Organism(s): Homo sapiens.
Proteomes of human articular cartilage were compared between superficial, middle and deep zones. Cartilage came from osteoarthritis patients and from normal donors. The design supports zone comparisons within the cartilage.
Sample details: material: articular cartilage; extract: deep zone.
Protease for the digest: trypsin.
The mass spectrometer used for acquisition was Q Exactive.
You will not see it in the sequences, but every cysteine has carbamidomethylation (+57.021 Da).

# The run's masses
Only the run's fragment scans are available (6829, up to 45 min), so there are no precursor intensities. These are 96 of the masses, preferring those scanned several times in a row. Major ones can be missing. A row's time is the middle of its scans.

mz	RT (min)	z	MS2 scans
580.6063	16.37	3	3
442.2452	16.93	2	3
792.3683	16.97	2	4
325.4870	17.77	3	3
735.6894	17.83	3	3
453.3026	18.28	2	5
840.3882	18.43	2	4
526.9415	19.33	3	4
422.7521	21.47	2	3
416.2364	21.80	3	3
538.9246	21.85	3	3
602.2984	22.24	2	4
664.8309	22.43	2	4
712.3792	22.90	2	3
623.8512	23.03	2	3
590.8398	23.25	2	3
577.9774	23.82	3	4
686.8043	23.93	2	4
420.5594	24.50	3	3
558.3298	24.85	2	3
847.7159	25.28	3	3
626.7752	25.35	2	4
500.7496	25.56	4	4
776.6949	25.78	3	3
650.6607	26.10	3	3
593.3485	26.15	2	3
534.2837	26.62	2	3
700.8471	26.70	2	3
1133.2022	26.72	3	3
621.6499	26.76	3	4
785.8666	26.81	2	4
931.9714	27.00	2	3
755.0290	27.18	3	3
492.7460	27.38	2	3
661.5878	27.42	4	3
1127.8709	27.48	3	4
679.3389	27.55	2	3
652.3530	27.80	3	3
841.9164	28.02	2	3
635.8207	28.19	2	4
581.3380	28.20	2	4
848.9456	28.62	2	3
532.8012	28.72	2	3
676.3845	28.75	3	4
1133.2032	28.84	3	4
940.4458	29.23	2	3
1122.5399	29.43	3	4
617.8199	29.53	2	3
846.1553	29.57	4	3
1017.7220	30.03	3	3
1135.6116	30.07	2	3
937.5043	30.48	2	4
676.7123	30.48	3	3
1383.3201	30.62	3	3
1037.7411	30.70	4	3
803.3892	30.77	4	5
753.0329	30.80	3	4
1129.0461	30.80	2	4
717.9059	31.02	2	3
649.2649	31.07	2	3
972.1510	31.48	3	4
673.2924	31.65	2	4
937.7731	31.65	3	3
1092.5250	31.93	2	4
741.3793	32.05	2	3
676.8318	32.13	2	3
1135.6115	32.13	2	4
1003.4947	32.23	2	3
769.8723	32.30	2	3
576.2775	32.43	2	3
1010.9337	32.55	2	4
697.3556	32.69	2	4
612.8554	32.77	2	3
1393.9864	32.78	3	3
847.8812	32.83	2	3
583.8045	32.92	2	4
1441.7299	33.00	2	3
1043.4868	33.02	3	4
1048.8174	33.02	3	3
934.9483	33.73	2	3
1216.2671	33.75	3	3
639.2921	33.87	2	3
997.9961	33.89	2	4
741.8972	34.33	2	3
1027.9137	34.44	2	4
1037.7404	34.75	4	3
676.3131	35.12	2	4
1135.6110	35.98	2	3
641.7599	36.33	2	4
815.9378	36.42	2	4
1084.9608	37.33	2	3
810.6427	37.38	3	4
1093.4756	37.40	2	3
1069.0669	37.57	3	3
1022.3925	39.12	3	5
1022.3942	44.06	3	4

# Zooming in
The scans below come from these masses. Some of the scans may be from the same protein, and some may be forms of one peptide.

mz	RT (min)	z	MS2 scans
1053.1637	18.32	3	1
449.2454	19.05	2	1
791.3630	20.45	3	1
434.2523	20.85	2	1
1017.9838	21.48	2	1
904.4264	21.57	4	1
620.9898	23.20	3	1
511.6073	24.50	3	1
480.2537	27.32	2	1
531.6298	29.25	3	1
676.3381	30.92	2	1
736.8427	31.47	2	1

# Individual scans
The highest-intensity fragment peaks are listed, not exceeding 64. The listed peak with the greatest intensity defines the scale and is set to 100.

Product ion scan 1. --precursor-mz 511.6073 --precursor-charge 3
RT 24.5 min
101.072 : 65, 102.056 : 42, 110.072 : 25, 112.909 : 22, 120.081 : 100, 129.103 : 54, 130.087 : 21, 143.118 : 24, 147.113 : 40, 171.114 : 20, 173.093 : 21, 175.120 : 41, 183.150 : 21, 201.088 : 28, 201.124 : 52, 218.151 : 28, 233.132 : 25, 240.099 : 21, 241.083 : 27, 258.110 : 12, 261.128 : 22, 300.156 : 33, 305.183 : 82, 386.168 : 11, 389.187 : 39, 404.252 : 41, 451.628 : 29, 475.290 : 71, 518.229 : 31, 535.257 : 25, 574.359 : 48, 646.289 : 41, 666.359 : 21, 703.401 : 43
Hits:
#1 M[+15.9949]LQEQLAEVAVSAK	99%
Source protein: Collagen alpha-2(IX) chain (COL9A2, Q14055)
Labelled peaks: imm Q = 101.07; imm E = 102.06; y1-H2O = 129.10; y1-NH3 = 130.09; int(VA-CO) = 143.12; y1 = 147.11; int(VA) = 171.11; int(AE-CO) = 173.09; int(AE) = 201.09; y2-NH3 = 201.12; y2 = 218.15; a2 = 233.13; int(QE-H2O) = 240.10; int(QE) = 258.11; b2 = 261.13; int(AEV) = 300.16; y3 = 305.18; int(QEQ) = 386.17; b3 = 389.19; y4 = 404.25; y5 = 475.29; b4 = 518.23; y6 = 574.36; b5 = 646.29; y7 = 703.40

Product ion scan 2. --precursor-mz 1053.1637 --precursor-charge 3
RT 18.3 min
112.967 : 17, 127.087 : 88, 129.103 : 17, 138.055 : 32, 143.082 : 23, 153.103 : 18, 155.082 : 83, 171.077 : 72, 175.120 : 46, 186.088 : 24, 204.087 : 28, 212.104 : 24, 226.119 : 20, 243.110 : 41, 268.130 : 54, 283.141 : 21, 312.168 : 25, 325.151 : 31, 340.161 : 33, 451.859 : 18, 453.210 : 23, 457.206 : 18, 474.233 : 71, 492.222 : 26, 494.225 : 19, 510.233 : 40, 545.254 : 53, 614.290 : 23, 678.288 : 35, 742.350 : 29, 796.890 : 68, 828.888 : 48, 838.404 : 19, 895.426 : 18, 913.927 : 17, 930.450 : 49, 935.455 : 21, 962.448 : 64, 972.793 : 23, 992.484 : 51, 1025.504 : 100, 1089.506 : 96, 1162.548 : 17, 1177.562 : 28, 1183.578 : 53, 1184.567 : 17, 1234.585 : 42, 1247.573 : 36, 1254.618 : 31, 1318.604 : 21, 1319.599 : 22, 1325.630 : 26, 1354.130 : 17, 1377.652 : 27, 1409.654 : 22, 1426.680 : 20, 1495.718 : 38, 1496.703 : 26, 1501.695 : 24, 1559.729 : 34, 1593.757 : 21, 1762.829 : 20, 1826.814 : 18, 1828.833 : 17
Hits:
#1 GGAGPP[+15.9949]GPEGGKGAAGPP[+15.9949]GPP[+15.9949]GAAGTP[+15.9949]GLQGM[+15.9949]P[+15.9949]GER	35%
Source protein: Collagen alpha-1(III) chain (COL3A1, P02461), if the peptide is right
Labelled peaks: int(GP-CO) = 127.09; int(AA) = 143.08; int(GP) = 155.08; int(P[+15.9949]G) = 171.08; y1 = 175.12; b3 = 186.09; int(AGP) = 226.12; b4 = 243.11; int(GPP[+15.9949]) = 268.13; int(GAGP) = 283.14; a5 = 312.17; int(GPP[+15.9949]G) = 325.15; b5 = 340.16; b6 = 453.21; y4-NH3 = 457.21; y4 = 474.23; b7-H2O = 492.22; int(PP[+15.9949]GPE) = 494.23; b7 = 510.23; y10^2 = 545.25; y6-CH4SO = 614.29; y6 = 678.29; b19-H2O^2 = 742.35; y17-CH4SO^2 = 796.89; y17^2 = 828.89; y19^2 = 913.93; y20-CH4SO^2 = 930.45; y20^2 = 962.45; y10-CH4SO = 1025.50; y10 = 1089.51; b15 = 1177.56; y12-CH4SO = 1183.58; b16 = 1234.59; y12 = 1247.57; y13-CH4SO = 1254.62; y13 = 1318.60; y13+i = 1319.60; y31-CH4SO^2 = 1377.65; y31^2 = 1409.65; b18-H2O = 1426.68; y16-CH4SO = 1495.72; b19 = 1501.70; y16 = 1559.73; y19-CH4SO = 1762.83

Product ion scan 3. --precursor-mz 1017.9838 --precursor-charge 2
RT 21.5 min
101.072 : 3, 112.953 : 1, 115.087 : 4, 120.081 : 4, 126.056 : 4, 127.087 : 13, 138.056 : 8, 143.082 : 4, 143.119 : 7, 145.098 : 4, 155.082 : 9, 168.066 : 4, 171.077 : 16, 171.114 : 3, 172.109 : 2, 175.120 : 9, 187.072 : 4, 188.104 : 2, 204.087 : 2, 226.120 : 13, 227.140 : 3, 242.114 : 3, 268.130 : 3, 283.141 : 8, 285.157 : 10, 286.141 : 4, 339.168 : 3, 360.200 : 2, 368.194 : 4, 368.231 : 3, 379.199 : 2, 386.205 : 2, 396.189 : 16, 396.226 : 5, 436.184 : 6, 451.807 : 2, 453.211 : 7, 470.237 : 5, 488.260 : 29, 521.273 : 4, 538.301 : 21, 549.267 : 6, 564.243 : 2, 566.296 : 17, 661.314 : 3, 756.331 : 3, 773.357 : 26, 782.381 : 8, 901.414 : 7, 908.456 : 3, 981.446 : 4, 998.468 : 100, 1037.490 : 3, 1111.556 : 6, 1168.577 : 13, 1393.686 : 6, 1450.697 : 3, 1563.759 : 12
Hits:
#1 GLDGEP[+15.9949]GPQGLPGAP[+15.9949]GDQGQR	75%
Source protein: Collagen alpha-1(IX) chain (COL9A1, P20849), if the peptide is right
Labelled peaks: imm Q = 101.07; int(GP-CO) = 127.09; int(P[+15.9949]G-CO) = 143.08; a2 = 143.12; int(GP) = 155.08; int(P[+15.9949]G) = 171.08; b2 = 171.11; y1 = 175.12; int(GE) = 187.07; int(PQ) = 226.12; int(GAP[+15.9949]) = 242.11; b3-H2O = 268.13; int(GPQ) = 283.14; b3 = 286.14; int(PGAP[+15.9949]) = 339.17; y3 = 360.20; int(P[+15.9949]GPQ) = 396.19; int(PQGL) = 396.23; int(P[+15.9949]GPQG) = 453.21; y4 = 488.26; int(P[+15.9949]GPQGL) = 566.30; y7-NH3 = 756.33; y7 = 773.36; y16^2 = 782.38; y9 = 901.41; y10-NH3 = 981.45; y10 = 998.47; b11 = 1037.49; y11 = 1111.56; y12 = 1168.58; y14 = 1393.69; y15 = 1450.70; y16 = 1563.76

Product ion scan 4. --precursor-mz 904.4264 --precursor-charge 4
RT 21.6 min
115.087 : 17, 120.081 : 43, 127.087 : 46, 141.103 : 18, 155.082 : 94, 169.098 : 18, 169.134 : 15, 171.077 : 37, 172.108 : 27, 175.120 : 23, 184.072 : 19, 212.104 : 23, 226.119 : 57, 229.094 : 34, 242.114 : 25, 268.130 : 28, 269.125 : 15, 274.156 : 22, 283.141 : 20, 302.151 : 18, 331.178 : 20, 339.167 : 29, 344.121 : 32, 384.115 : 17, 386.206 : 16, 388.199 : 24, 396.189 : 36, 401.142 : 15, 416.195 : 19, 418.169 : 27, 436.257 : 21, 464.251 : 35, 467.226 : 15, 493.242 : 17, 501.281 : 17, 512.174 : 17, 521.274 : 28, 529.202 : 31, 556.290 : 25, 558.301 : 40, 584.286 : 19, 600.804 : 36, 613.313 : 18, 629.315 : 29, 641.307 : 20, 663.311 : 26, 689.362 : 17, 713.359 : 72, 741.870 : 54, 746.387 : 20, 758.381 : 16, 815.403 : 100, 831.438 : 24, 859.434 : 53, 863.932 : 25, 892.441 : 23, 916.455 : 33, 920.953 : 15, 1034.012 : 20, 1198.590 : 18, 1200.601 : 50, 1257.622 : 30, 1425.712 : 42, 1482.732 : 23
Hits: none found

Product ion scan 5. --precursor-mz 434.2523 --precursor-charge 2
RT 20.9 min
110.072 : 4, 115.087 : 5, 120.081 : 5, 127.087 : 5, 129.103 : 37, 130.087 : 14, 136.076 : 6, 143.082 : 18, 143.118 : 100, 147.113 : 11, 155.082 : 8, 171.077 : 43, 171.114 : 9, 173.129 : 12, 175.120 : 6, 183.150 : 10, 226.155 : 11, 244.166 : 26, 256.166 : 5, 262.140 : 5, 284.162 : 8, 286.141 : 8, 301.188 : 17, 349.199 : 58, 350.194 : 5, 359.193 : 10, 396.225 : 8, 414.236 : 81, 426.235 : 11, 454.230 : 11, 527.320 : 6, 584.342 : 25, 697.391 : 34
Hits:
#1 GIP[+15.9949]GLP[+15.9949]GPK	80%
#2 GLP[+15.9949]GLP[+15.9949]GPK	5%
Source protein: Collagen alpha-1(IX) chain (COL9A1, P20849) (or a close relative)
Labelled peaks, taking the likeliest candidate: int(GP-CO) = 127.09; y1-H2O = 129.10; y1-NH3 = 130.09; int(P[+15.9949]G-CO) = 143.08; a2 = 143.12; y1 = 147.11; int(GP) = 155.08; int(P[+15.9949]G) = 171.08; b2 = 171.11; y2-H2O = 226.16; y2 = 244.17; a3 = 256.17; b3 = 284.16; y3 = 301.19; y7^2 = 349.20; y4-H2O = 396.23; y4 = 414.24; int(P[+15.9949]GLP[+15.9949]G) = 454.23; y5 = 527.32; y6 = 584.34; y7 = 697.39

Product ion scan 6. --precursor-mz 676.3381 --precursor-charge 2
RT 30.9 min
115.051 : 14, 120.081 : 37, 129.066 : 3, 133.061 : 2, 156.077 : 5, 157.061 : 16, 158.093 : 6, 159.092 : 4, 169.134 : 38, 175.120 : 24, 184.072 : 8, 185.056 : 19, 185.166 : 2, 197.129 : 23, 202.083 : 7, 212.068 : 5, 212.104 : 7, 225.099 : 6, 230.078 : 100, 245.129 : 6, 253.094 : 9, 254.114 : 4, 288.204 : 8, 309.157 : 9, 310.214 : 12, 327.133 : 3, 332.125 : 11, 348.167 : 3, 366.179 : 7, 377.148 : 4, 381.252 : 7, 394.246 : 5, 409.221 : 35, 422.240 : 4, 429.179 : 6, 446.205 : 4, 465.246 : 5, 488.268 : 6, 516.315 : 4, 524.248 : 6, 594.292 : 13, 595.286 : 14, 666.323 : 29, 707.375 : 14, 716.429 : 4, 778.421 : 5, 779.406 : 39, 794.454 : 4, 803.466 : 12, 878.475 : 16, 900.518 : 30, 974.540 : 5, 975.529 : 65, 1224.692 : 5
Hits:
#1 NN[+0.9840]FPVLAAN[+0.9840]SFR	75%
#2 N[+0.9840]NFPVLAAN[+0.9840]SFR	20%
Source protein: Chondroadherin (CHAD, O15335)
Labelled peaks, taking the likeliest candidate: imm F = 120.08; y1-NH3 = 158.09; int(PV-CO) = 169.13; y1 = 175.12; int(PV) = 197.13; a2 = 202.08; b2-H2O = 212.07; b2 = 230.08; int(FP) = 245.13; int(PVL) = 310.21; b3 = 377.15; int(PVLA) = 381.25; y3 = 409.22; y9^2 = 488.27; y4 = 524.25; y5 = 595.29; y6 = 666.32; y7 = 779.41; y8 = 878.48; y9 = 975.53

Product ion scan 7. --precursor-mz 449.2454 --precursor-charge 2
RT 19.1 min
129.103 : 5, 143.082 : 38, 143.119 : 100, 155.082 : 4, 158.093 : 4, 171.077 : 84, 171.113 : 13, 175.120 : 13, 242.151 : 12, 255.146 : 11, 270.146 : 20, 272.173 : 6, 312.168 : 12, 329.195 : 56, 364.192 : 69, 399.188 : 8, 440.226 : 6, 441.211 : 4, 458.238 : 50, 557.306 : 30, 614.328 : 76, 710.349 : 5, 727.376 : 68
Hits:
#1 GLP[+15.9949]GVEGPR	90%
Source protein: Collagen alpha-1(IX) chain (COL9A1, P20849)
Labelled peaks: int(P[+15.9949]G-CO) = 143.08; a2 = 143.12; int(GP) = 155.08; y1-NH3 = 158.09; int(P[+15.9949]G) = 171.08; b2 = 171.11; y1 = 175.12; y2-NH3 = 255.15; int(P[+15.9949]GV) = 270.15; y2 = 272.17; y3-NH3 = 312.17; y3 = 329.20; y7^2 = 364.19; int(P[+15.9949]GVE) = 399.19; y4-H2O = 440.23; y4-NH3 = 441.21; y4 = 458.24; y5 = 557.31; y6 = 614.33; y7-NH3 = 710.35; y7 = 727.38

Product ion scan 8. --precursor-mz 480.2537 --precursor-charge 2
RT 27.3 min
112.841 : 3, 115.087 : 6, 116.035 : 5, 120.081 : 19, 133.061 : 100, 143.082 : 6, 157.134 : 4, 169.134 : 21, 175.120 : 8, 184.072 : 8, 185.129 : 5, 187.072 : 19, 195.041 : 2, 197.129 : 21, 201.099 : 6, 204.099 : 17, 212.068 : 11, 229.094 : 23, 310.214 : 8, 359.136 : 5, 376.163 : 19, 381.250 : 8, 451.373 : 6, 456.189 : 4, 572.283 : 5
Hits:
#1 NNFPVLAAN	99%
Source protein: Chondroadherin (CHAD, O15335)
Labelled peaks: int(AA-CO) = 115.09; y1-NH3 = 116.04; imm F = 120.08; y1 = 133.06; int(AA) = 143.08; int(LA-CO) = 157.13; int(PV-CO) = 169.13; int(LA) = 185.13; y2-NH3 = 187.07; int(PV) = 197.13; a2 = 201.10; y2 = 204.10; b2-NH3 = 212.07; b2 = 229.09; int(PVL) = 310.21; b3-NH3 = 359.14; b3 = 376.16; int(PVLA) = 381.25; b4-NH3 = 456.19; b5 = 572.28

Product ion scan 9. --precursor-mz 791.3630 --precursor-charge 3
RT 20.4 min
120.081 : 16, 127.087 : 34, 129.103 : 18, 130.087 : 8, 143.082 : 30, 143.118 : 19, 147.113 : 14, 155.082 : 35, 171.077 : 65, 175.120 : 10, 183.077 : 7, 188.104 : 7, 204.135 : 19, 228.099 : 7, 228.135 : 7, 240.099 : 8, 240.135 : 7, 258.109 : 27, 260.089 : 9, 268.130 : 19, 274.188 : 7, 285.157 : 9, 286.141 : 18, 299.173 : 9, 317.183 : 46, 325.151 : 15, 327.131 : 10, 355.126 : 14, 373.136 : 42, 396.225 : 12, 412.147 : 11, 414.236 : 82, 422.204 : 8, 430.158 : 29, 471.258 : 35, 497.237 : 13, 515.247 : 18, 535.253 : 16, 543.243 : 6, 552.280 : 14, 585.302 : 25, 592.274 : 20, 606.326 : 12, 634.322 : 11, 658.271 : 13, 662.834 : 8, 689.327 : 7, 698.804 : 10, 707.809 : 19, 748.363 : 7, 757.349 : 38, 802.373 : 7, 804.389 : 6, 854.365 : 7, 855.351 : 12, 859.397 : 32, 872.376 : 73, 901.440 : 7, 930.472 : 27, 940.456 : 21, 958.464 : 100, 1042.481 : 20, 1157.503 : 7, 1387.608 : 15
Hits:
#1 GPP[+15.9949]GPP[+15.9949]GPP[+15.9949]GVP[+15.9949]GSDGIDGDNGPP[+15.9949]GK	65%
#2 GP[+15.9949]PGPP[+15.9949]GPP[+15.9949]GVP[+15.9949]GSDGIDGDNGPP[+15.9949]GK	5%
Source protein: Collagen alpha-2(IX) chain (COL9A2, Q14055), if the peptide is right
Labelled peaks, taking the likeliest candidate: a2 = 127.09; y1-H2O = 129.10; y1-NH3 = 130.09; int(P[+15.9949]G-CO) = 143.08; y1 = 147.11; b2 = 155.08; int(P[+15.9949]G) = 171.08; y2 = 204.14; int(P[+15.9949]GS-H2O) = 240.10; a3 = 240.14; int(P[+15.9949]GS) = 258.11; int(GSD) = 260.09; b3 = 268.13; int(DGI) = 286.14; y3-H2O = 299.17; y3 = 317.18; b4 = 325.15; int(P[+15.9949]GSD) = 373.14; y4-H2O = 396.23; y4 = 414.24; b5 = 422.20; int(P[+15.9949]GSDG) = 430.16; y5 = 471.26; b6 = 535.25; int(P[+15.9949]GSDGI) = 543.24; y6 = 585.30; b7 = 592.27; b8 = 689.33; y15-H2O^2 = 698.80; y15^2 = 707.81; y8 = 757.35; b9 = 802.37; y9-H2O = 854.37; y9-NH3 = 855.35; b10 = 859.40; y9 = 872.38; a11 = 930.47; b11-H2O = 940.46; b11 = 958.46; y11 = 1042.48; y12 = 1157.50; b16 = 1387.61

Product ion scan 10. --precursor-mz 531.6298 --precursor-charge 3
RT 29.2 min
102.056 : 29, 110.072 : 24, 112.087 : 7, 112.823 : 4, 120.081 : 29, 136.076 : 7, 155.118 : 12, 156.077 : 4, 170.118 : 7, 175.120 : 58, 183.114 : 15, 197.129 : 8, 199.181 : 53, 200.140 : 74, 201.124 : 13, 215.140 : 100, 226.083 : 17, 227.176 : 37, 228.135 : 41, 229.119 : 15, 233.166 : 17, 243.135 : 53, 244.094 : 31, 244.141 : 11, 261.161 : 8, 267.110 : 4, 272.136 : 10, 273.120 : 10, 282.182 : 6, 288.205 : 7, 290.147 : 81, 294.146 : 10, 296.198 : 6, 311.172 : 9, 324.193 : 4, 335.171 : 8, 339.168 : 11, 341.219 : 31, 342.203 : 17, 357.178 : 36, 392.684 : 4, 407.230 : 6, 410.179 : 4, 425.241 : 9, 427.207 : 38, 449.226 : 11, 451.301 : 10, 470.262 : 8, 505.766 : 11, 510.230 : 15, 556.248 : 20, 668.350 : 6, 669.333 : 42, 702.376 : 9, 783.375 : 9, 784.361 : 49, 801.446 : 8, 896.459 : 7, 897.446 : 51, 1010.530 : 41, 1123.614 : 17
Hits:
#1 LENLLLLDLQ[+0.9840]HN[+0.9840]R	99%
Source protein: Prolargin (PRELP, P51888)
Labelled peaks: imm E = 102.06; imm H = 110.07; imm R-NH3 = 112.09; y1 = 175.12; int(LL-CO) = 199.18; int(NL-CO) = 200.14; int(LD-CO) = 201.12; a2 = 215.14; int(EN-H2O) = 226.08; int(LL) = 227.18; int(NL) = 228.14; int(LD) = 229.12; b2 = 243.14; int(EN) = 244.09; int(Q[+0.9840]H) = 267.11; y2-H2O = 272.14; y2-NH3 = 273.12; y2 = 290.15; y5^2 = 335.17; b3-H2O = 339.17; int(NLL) = 341.22; int(LLD) = 342.20; b3 = 357.18; y6^2 = 392.68; y3-NH3 = 410.18; y3 = 427.21; y7^2 = 449.23; b4 = 470.26; y8^2 = 505.77; y4 = 556.25; y5 = 669.33; y6 = 784.36; y7 = 897.45; y8 = 1010.53; y9 = 1123.61

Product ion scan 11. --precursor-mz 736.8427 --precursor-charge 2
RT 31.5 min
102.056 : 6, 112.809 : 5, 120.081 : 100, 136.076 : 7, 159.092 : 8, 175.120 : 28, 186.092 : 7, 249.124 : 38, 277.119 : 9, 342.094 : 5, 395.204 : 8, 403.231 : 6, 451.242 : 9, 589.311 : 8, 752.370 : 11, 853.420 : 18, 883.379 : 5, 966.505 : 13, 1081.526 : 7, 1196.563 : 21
Hits:
#1 FEDDITYWLN[+0.9840]R	98%
Source protein: Augurin (ECRG4, Q9H1Z8)
Labelled peaks: imm E = 102.06; imm F = 120.08; imm Y = 136.08; imm W = 159.09; y1 = 175.12; a2 = 249.12; b2 = 277.12; y3 = 403.23; y4 = 589.31; y5 = 752.37; y6 = 853.42; y7 = 966.51; y8 = 1081.53; y9 = 1196.56

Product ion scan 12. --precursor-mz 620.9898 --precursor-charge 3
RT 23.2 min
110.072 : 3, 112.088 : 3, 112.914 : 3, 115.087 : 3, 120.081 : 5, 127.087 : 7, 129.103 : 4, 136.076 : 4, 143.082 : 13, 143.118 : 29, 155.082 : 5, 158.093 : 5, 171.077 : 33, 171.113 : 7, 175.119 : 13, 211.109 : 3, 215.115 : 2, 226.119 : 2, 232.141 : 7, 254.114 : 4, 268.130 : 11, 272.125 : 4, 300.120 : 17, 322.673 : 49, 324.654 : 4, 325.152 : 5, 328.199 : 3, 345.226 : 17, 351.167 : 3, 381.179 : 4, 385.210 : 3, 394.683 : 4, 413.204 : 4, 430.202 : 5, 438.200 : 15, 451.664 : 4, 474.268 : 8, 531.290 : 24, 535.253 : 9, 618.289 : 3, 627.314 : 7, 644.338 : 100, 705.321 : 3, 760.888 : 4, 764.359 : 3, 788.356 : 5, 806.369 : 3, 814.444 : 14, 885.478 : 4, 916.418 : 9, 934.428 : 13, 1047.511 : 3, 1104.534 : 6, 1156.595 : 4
Hits:
#1 GIP[+15.9949]GPP[+15.9949]GPP[+15.9949]GTAGLP[+15.9949]GELGR	65%
Source protein: Collagen alpha-1(IX) chain (COL9A1, P20849), if the peptide is right
Labelled peaks: imm R-NH3 = 112.09; int(GP-CO) = 127.09; int(P[+15.9949]G-CO) = 143.08; a2 = 143.12; int(GP) = 155.08; y1-NH3 = 158.09; int(P[+15.9949]G) = 171.08; b2 = 171.11; y1 = 175.12; int(PP[+15.9949]) = 211.11; y2-NH3 = 215.12; y2 = 232.14; int(P[+15.9949]GT-H2O) = 254.11; int(P[+15.9949]GP) = 268.13; int(P[+15.9949]GT) = 272.13; int(P[+15.9949]GE) = 300.12; y6^2 = 322.67; int(GPP[+15.9949]G) = 325.15; y3-NH3 = 328.20; y3 = 345.23; int(P[+15.9949]GPP[+15.9949]) = 381.18; int(LP[+15.9949]GE) = 413.20; int(P[+15.9949]GPP[+15.9949]G) = 438.20; y4 = 474.27; y5 = 531.29; int(P[+15.9949]GPP[+15.9949]GP) = 535.25; y6-NH3 = 627.31; y6 = 644.34; y16^2 = 760.89; y8 = 814.44; y9 = 885.48; b12 = 1047.51; b13 = 1104.53; y12 = 1156.60

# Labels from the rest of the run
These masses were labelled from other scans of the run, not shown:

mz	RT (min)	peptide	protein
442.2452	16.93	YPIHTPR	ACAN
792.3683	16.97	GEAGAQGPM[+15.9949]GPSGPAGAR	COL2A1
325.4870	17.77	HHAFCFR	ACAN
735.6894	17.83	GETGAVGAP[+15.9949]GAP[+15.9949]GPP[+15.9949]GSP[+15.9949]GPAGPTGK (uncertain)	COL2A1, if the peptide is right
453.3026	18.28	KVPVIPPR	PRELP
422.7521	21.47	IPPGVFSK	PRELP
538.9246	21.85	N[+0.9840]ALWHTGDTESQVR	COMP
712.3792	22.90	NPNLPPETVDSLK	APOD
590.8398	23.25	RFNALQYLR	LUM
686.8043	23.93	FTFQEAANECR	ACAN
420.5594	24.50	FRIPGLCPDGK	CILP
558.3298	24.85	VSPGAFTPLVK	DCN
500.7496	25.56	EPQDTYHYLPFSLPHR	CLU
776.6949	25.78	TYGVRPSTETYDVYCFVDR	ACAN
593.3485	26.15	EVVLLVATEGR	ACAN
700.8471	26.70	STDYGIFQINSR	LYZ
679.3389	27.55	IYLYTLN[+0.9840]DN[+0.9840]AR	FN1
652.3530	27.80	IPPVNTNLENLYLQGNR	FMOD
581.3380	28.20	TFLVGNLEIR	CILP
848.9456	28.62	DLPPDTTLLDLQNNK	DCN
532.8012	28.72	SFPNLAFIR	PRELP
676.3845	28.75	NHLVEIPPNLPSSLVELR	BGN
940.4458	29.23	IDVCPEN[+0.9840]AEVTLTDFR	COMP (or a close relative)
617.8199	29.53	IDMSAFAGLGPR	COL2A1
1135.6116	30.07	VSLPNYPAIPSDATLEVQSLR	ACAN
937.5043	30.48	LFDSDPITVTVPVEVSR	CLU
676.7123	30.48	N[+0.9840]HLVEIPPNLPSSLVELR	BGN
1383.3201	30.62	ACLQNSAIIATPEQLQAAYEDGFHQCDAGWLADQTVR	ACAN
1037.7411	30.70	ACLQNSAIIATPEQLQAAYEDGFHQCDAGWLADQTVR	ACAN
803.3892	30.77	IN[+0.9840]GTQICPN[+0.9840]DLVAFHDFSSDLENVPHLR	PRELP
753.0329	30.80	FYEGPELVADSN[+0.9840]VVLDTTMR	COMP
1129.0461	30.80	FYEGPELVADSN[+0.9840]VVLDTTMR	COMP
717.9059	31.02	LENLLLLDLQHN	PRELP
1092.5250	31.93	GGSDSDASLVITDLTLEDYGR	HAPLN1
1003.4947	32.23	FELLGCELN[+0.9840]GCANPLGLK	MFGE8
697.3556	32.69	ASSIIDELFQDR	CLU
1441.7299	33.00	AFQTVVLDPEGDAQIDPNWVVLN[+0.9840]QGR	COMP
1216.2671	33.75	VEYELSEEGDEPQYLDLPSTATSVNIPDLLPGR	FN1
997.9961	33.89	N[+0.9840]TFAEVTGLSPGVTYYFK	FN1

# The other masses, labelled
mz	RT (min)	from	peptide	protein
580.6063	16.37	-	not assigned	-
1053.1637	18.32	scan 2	GGAGPP[+15.9949]GPEGGKGAAGPP[+15.9949]GPP[+15.9949]GAAGTP[+15.9949]GLQGM[+15.9949]P[+15.9949]GER (only a guess)	COL3A1, if the peptide is right
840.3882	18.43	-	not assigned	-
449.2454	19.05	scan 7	GLP[+15.9949]GVEGPR	COL9A1
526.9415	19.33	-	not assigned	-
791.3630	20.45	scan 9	GPP[+15.9949]GPP[+15.9949]GPP[+15.9949]GVP[+15.9949]GSDGIDGDNGPP[+15.9949]GK (uncertain)	COL9A2, if the peptide is right
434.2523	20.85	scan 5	GIP[+15.9949]GLP[+15.9949]GPK (I or L uncertain)	COL9A1 (or a close relative)
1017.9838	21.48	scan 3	GLDGEP[+15.9949]GPQGLPGAP[+15.9949]GDQGQR (uncertain)	COL9A1, if the peptide is right
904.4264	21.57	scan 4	not assigned	-
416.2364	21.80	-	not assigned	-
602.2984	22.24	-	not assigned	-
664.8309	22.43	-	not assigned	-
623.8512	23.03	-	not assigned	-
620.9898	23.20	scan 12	GIP[+15.9949]GPP[+15.9949]GPP[+15.9949]GTAGLP[+15.9949]GELGR (uncertain)	COL9A1, if the peptide is right
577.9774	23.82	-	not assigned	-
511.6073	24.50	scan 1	M[+15.9949]LQEQLAEVAVSAK	COL9A2
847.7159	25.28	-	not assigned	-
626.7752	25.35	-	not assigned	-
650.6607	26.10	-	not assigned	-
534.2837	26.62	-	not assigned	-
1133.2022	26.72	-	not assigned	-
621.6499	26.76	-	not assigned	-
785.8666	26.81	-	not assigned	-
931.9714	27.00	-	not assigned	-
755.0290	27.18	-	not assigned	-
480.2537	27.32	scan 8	NNFPVLAAN	CHAD
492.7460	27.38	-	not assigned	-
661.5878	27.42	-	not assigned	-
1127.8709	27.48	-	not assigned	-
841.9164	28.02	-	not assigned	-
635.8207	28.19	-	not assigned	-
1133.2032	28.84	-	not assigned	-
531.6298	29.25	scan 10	LENLLLLDLQ[+0.9840]HN[+0.9840]R	PRELP
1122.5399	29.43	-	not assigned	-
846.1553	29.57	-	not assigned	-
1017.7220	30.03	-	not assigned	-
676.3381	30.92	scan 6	NN[+0.9840]FPVLAAN[+0.9840]SFR (site uncertain)	CHAD
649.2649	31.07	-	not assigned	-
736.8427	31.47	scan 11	FEDDITYWLN[+0.9840]R	ECRG4
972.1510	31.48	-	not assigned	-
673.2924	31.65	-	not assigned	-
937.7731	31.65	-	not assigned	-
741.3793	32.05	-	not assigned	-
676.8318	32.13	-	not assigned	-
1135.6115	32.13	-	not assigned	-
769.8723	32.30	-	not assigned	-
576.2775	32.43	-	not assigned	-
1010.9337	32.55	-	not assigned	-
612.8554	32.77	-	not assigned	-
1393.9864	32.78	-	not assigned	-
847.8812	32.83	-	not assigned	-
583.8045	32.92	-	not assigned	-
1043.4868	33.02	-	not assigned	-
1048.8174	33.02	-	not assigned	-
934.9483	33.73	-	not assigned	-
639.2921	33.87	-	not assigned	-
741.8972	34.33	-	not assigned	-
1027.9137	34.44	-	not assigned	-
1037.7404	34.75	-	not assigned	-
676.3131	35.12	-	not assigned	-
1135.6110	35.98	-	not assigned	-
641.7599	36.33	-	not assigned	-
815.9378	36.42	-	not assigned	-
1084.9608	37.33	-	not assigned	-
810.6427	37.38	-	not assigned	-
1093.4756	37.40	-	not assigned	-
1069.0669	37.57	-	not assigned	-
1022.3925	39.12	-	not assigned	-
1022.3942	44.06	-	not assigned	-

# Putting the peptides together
- Scans 5 and 7: 2 peptides of Collagen alpha-1(IX) chain (COL9A1, P20849). These scans cover residues 526-534 and 721-729 of its 921 residues. 1 of the peptides could also come from a close relative. Scans 3 and 12 may belong here too.
- Scans 6 and 8: 2 peptides of Chondroadherin (CHAD, O15335). These scans cover residues 61-72 of its 359 residues.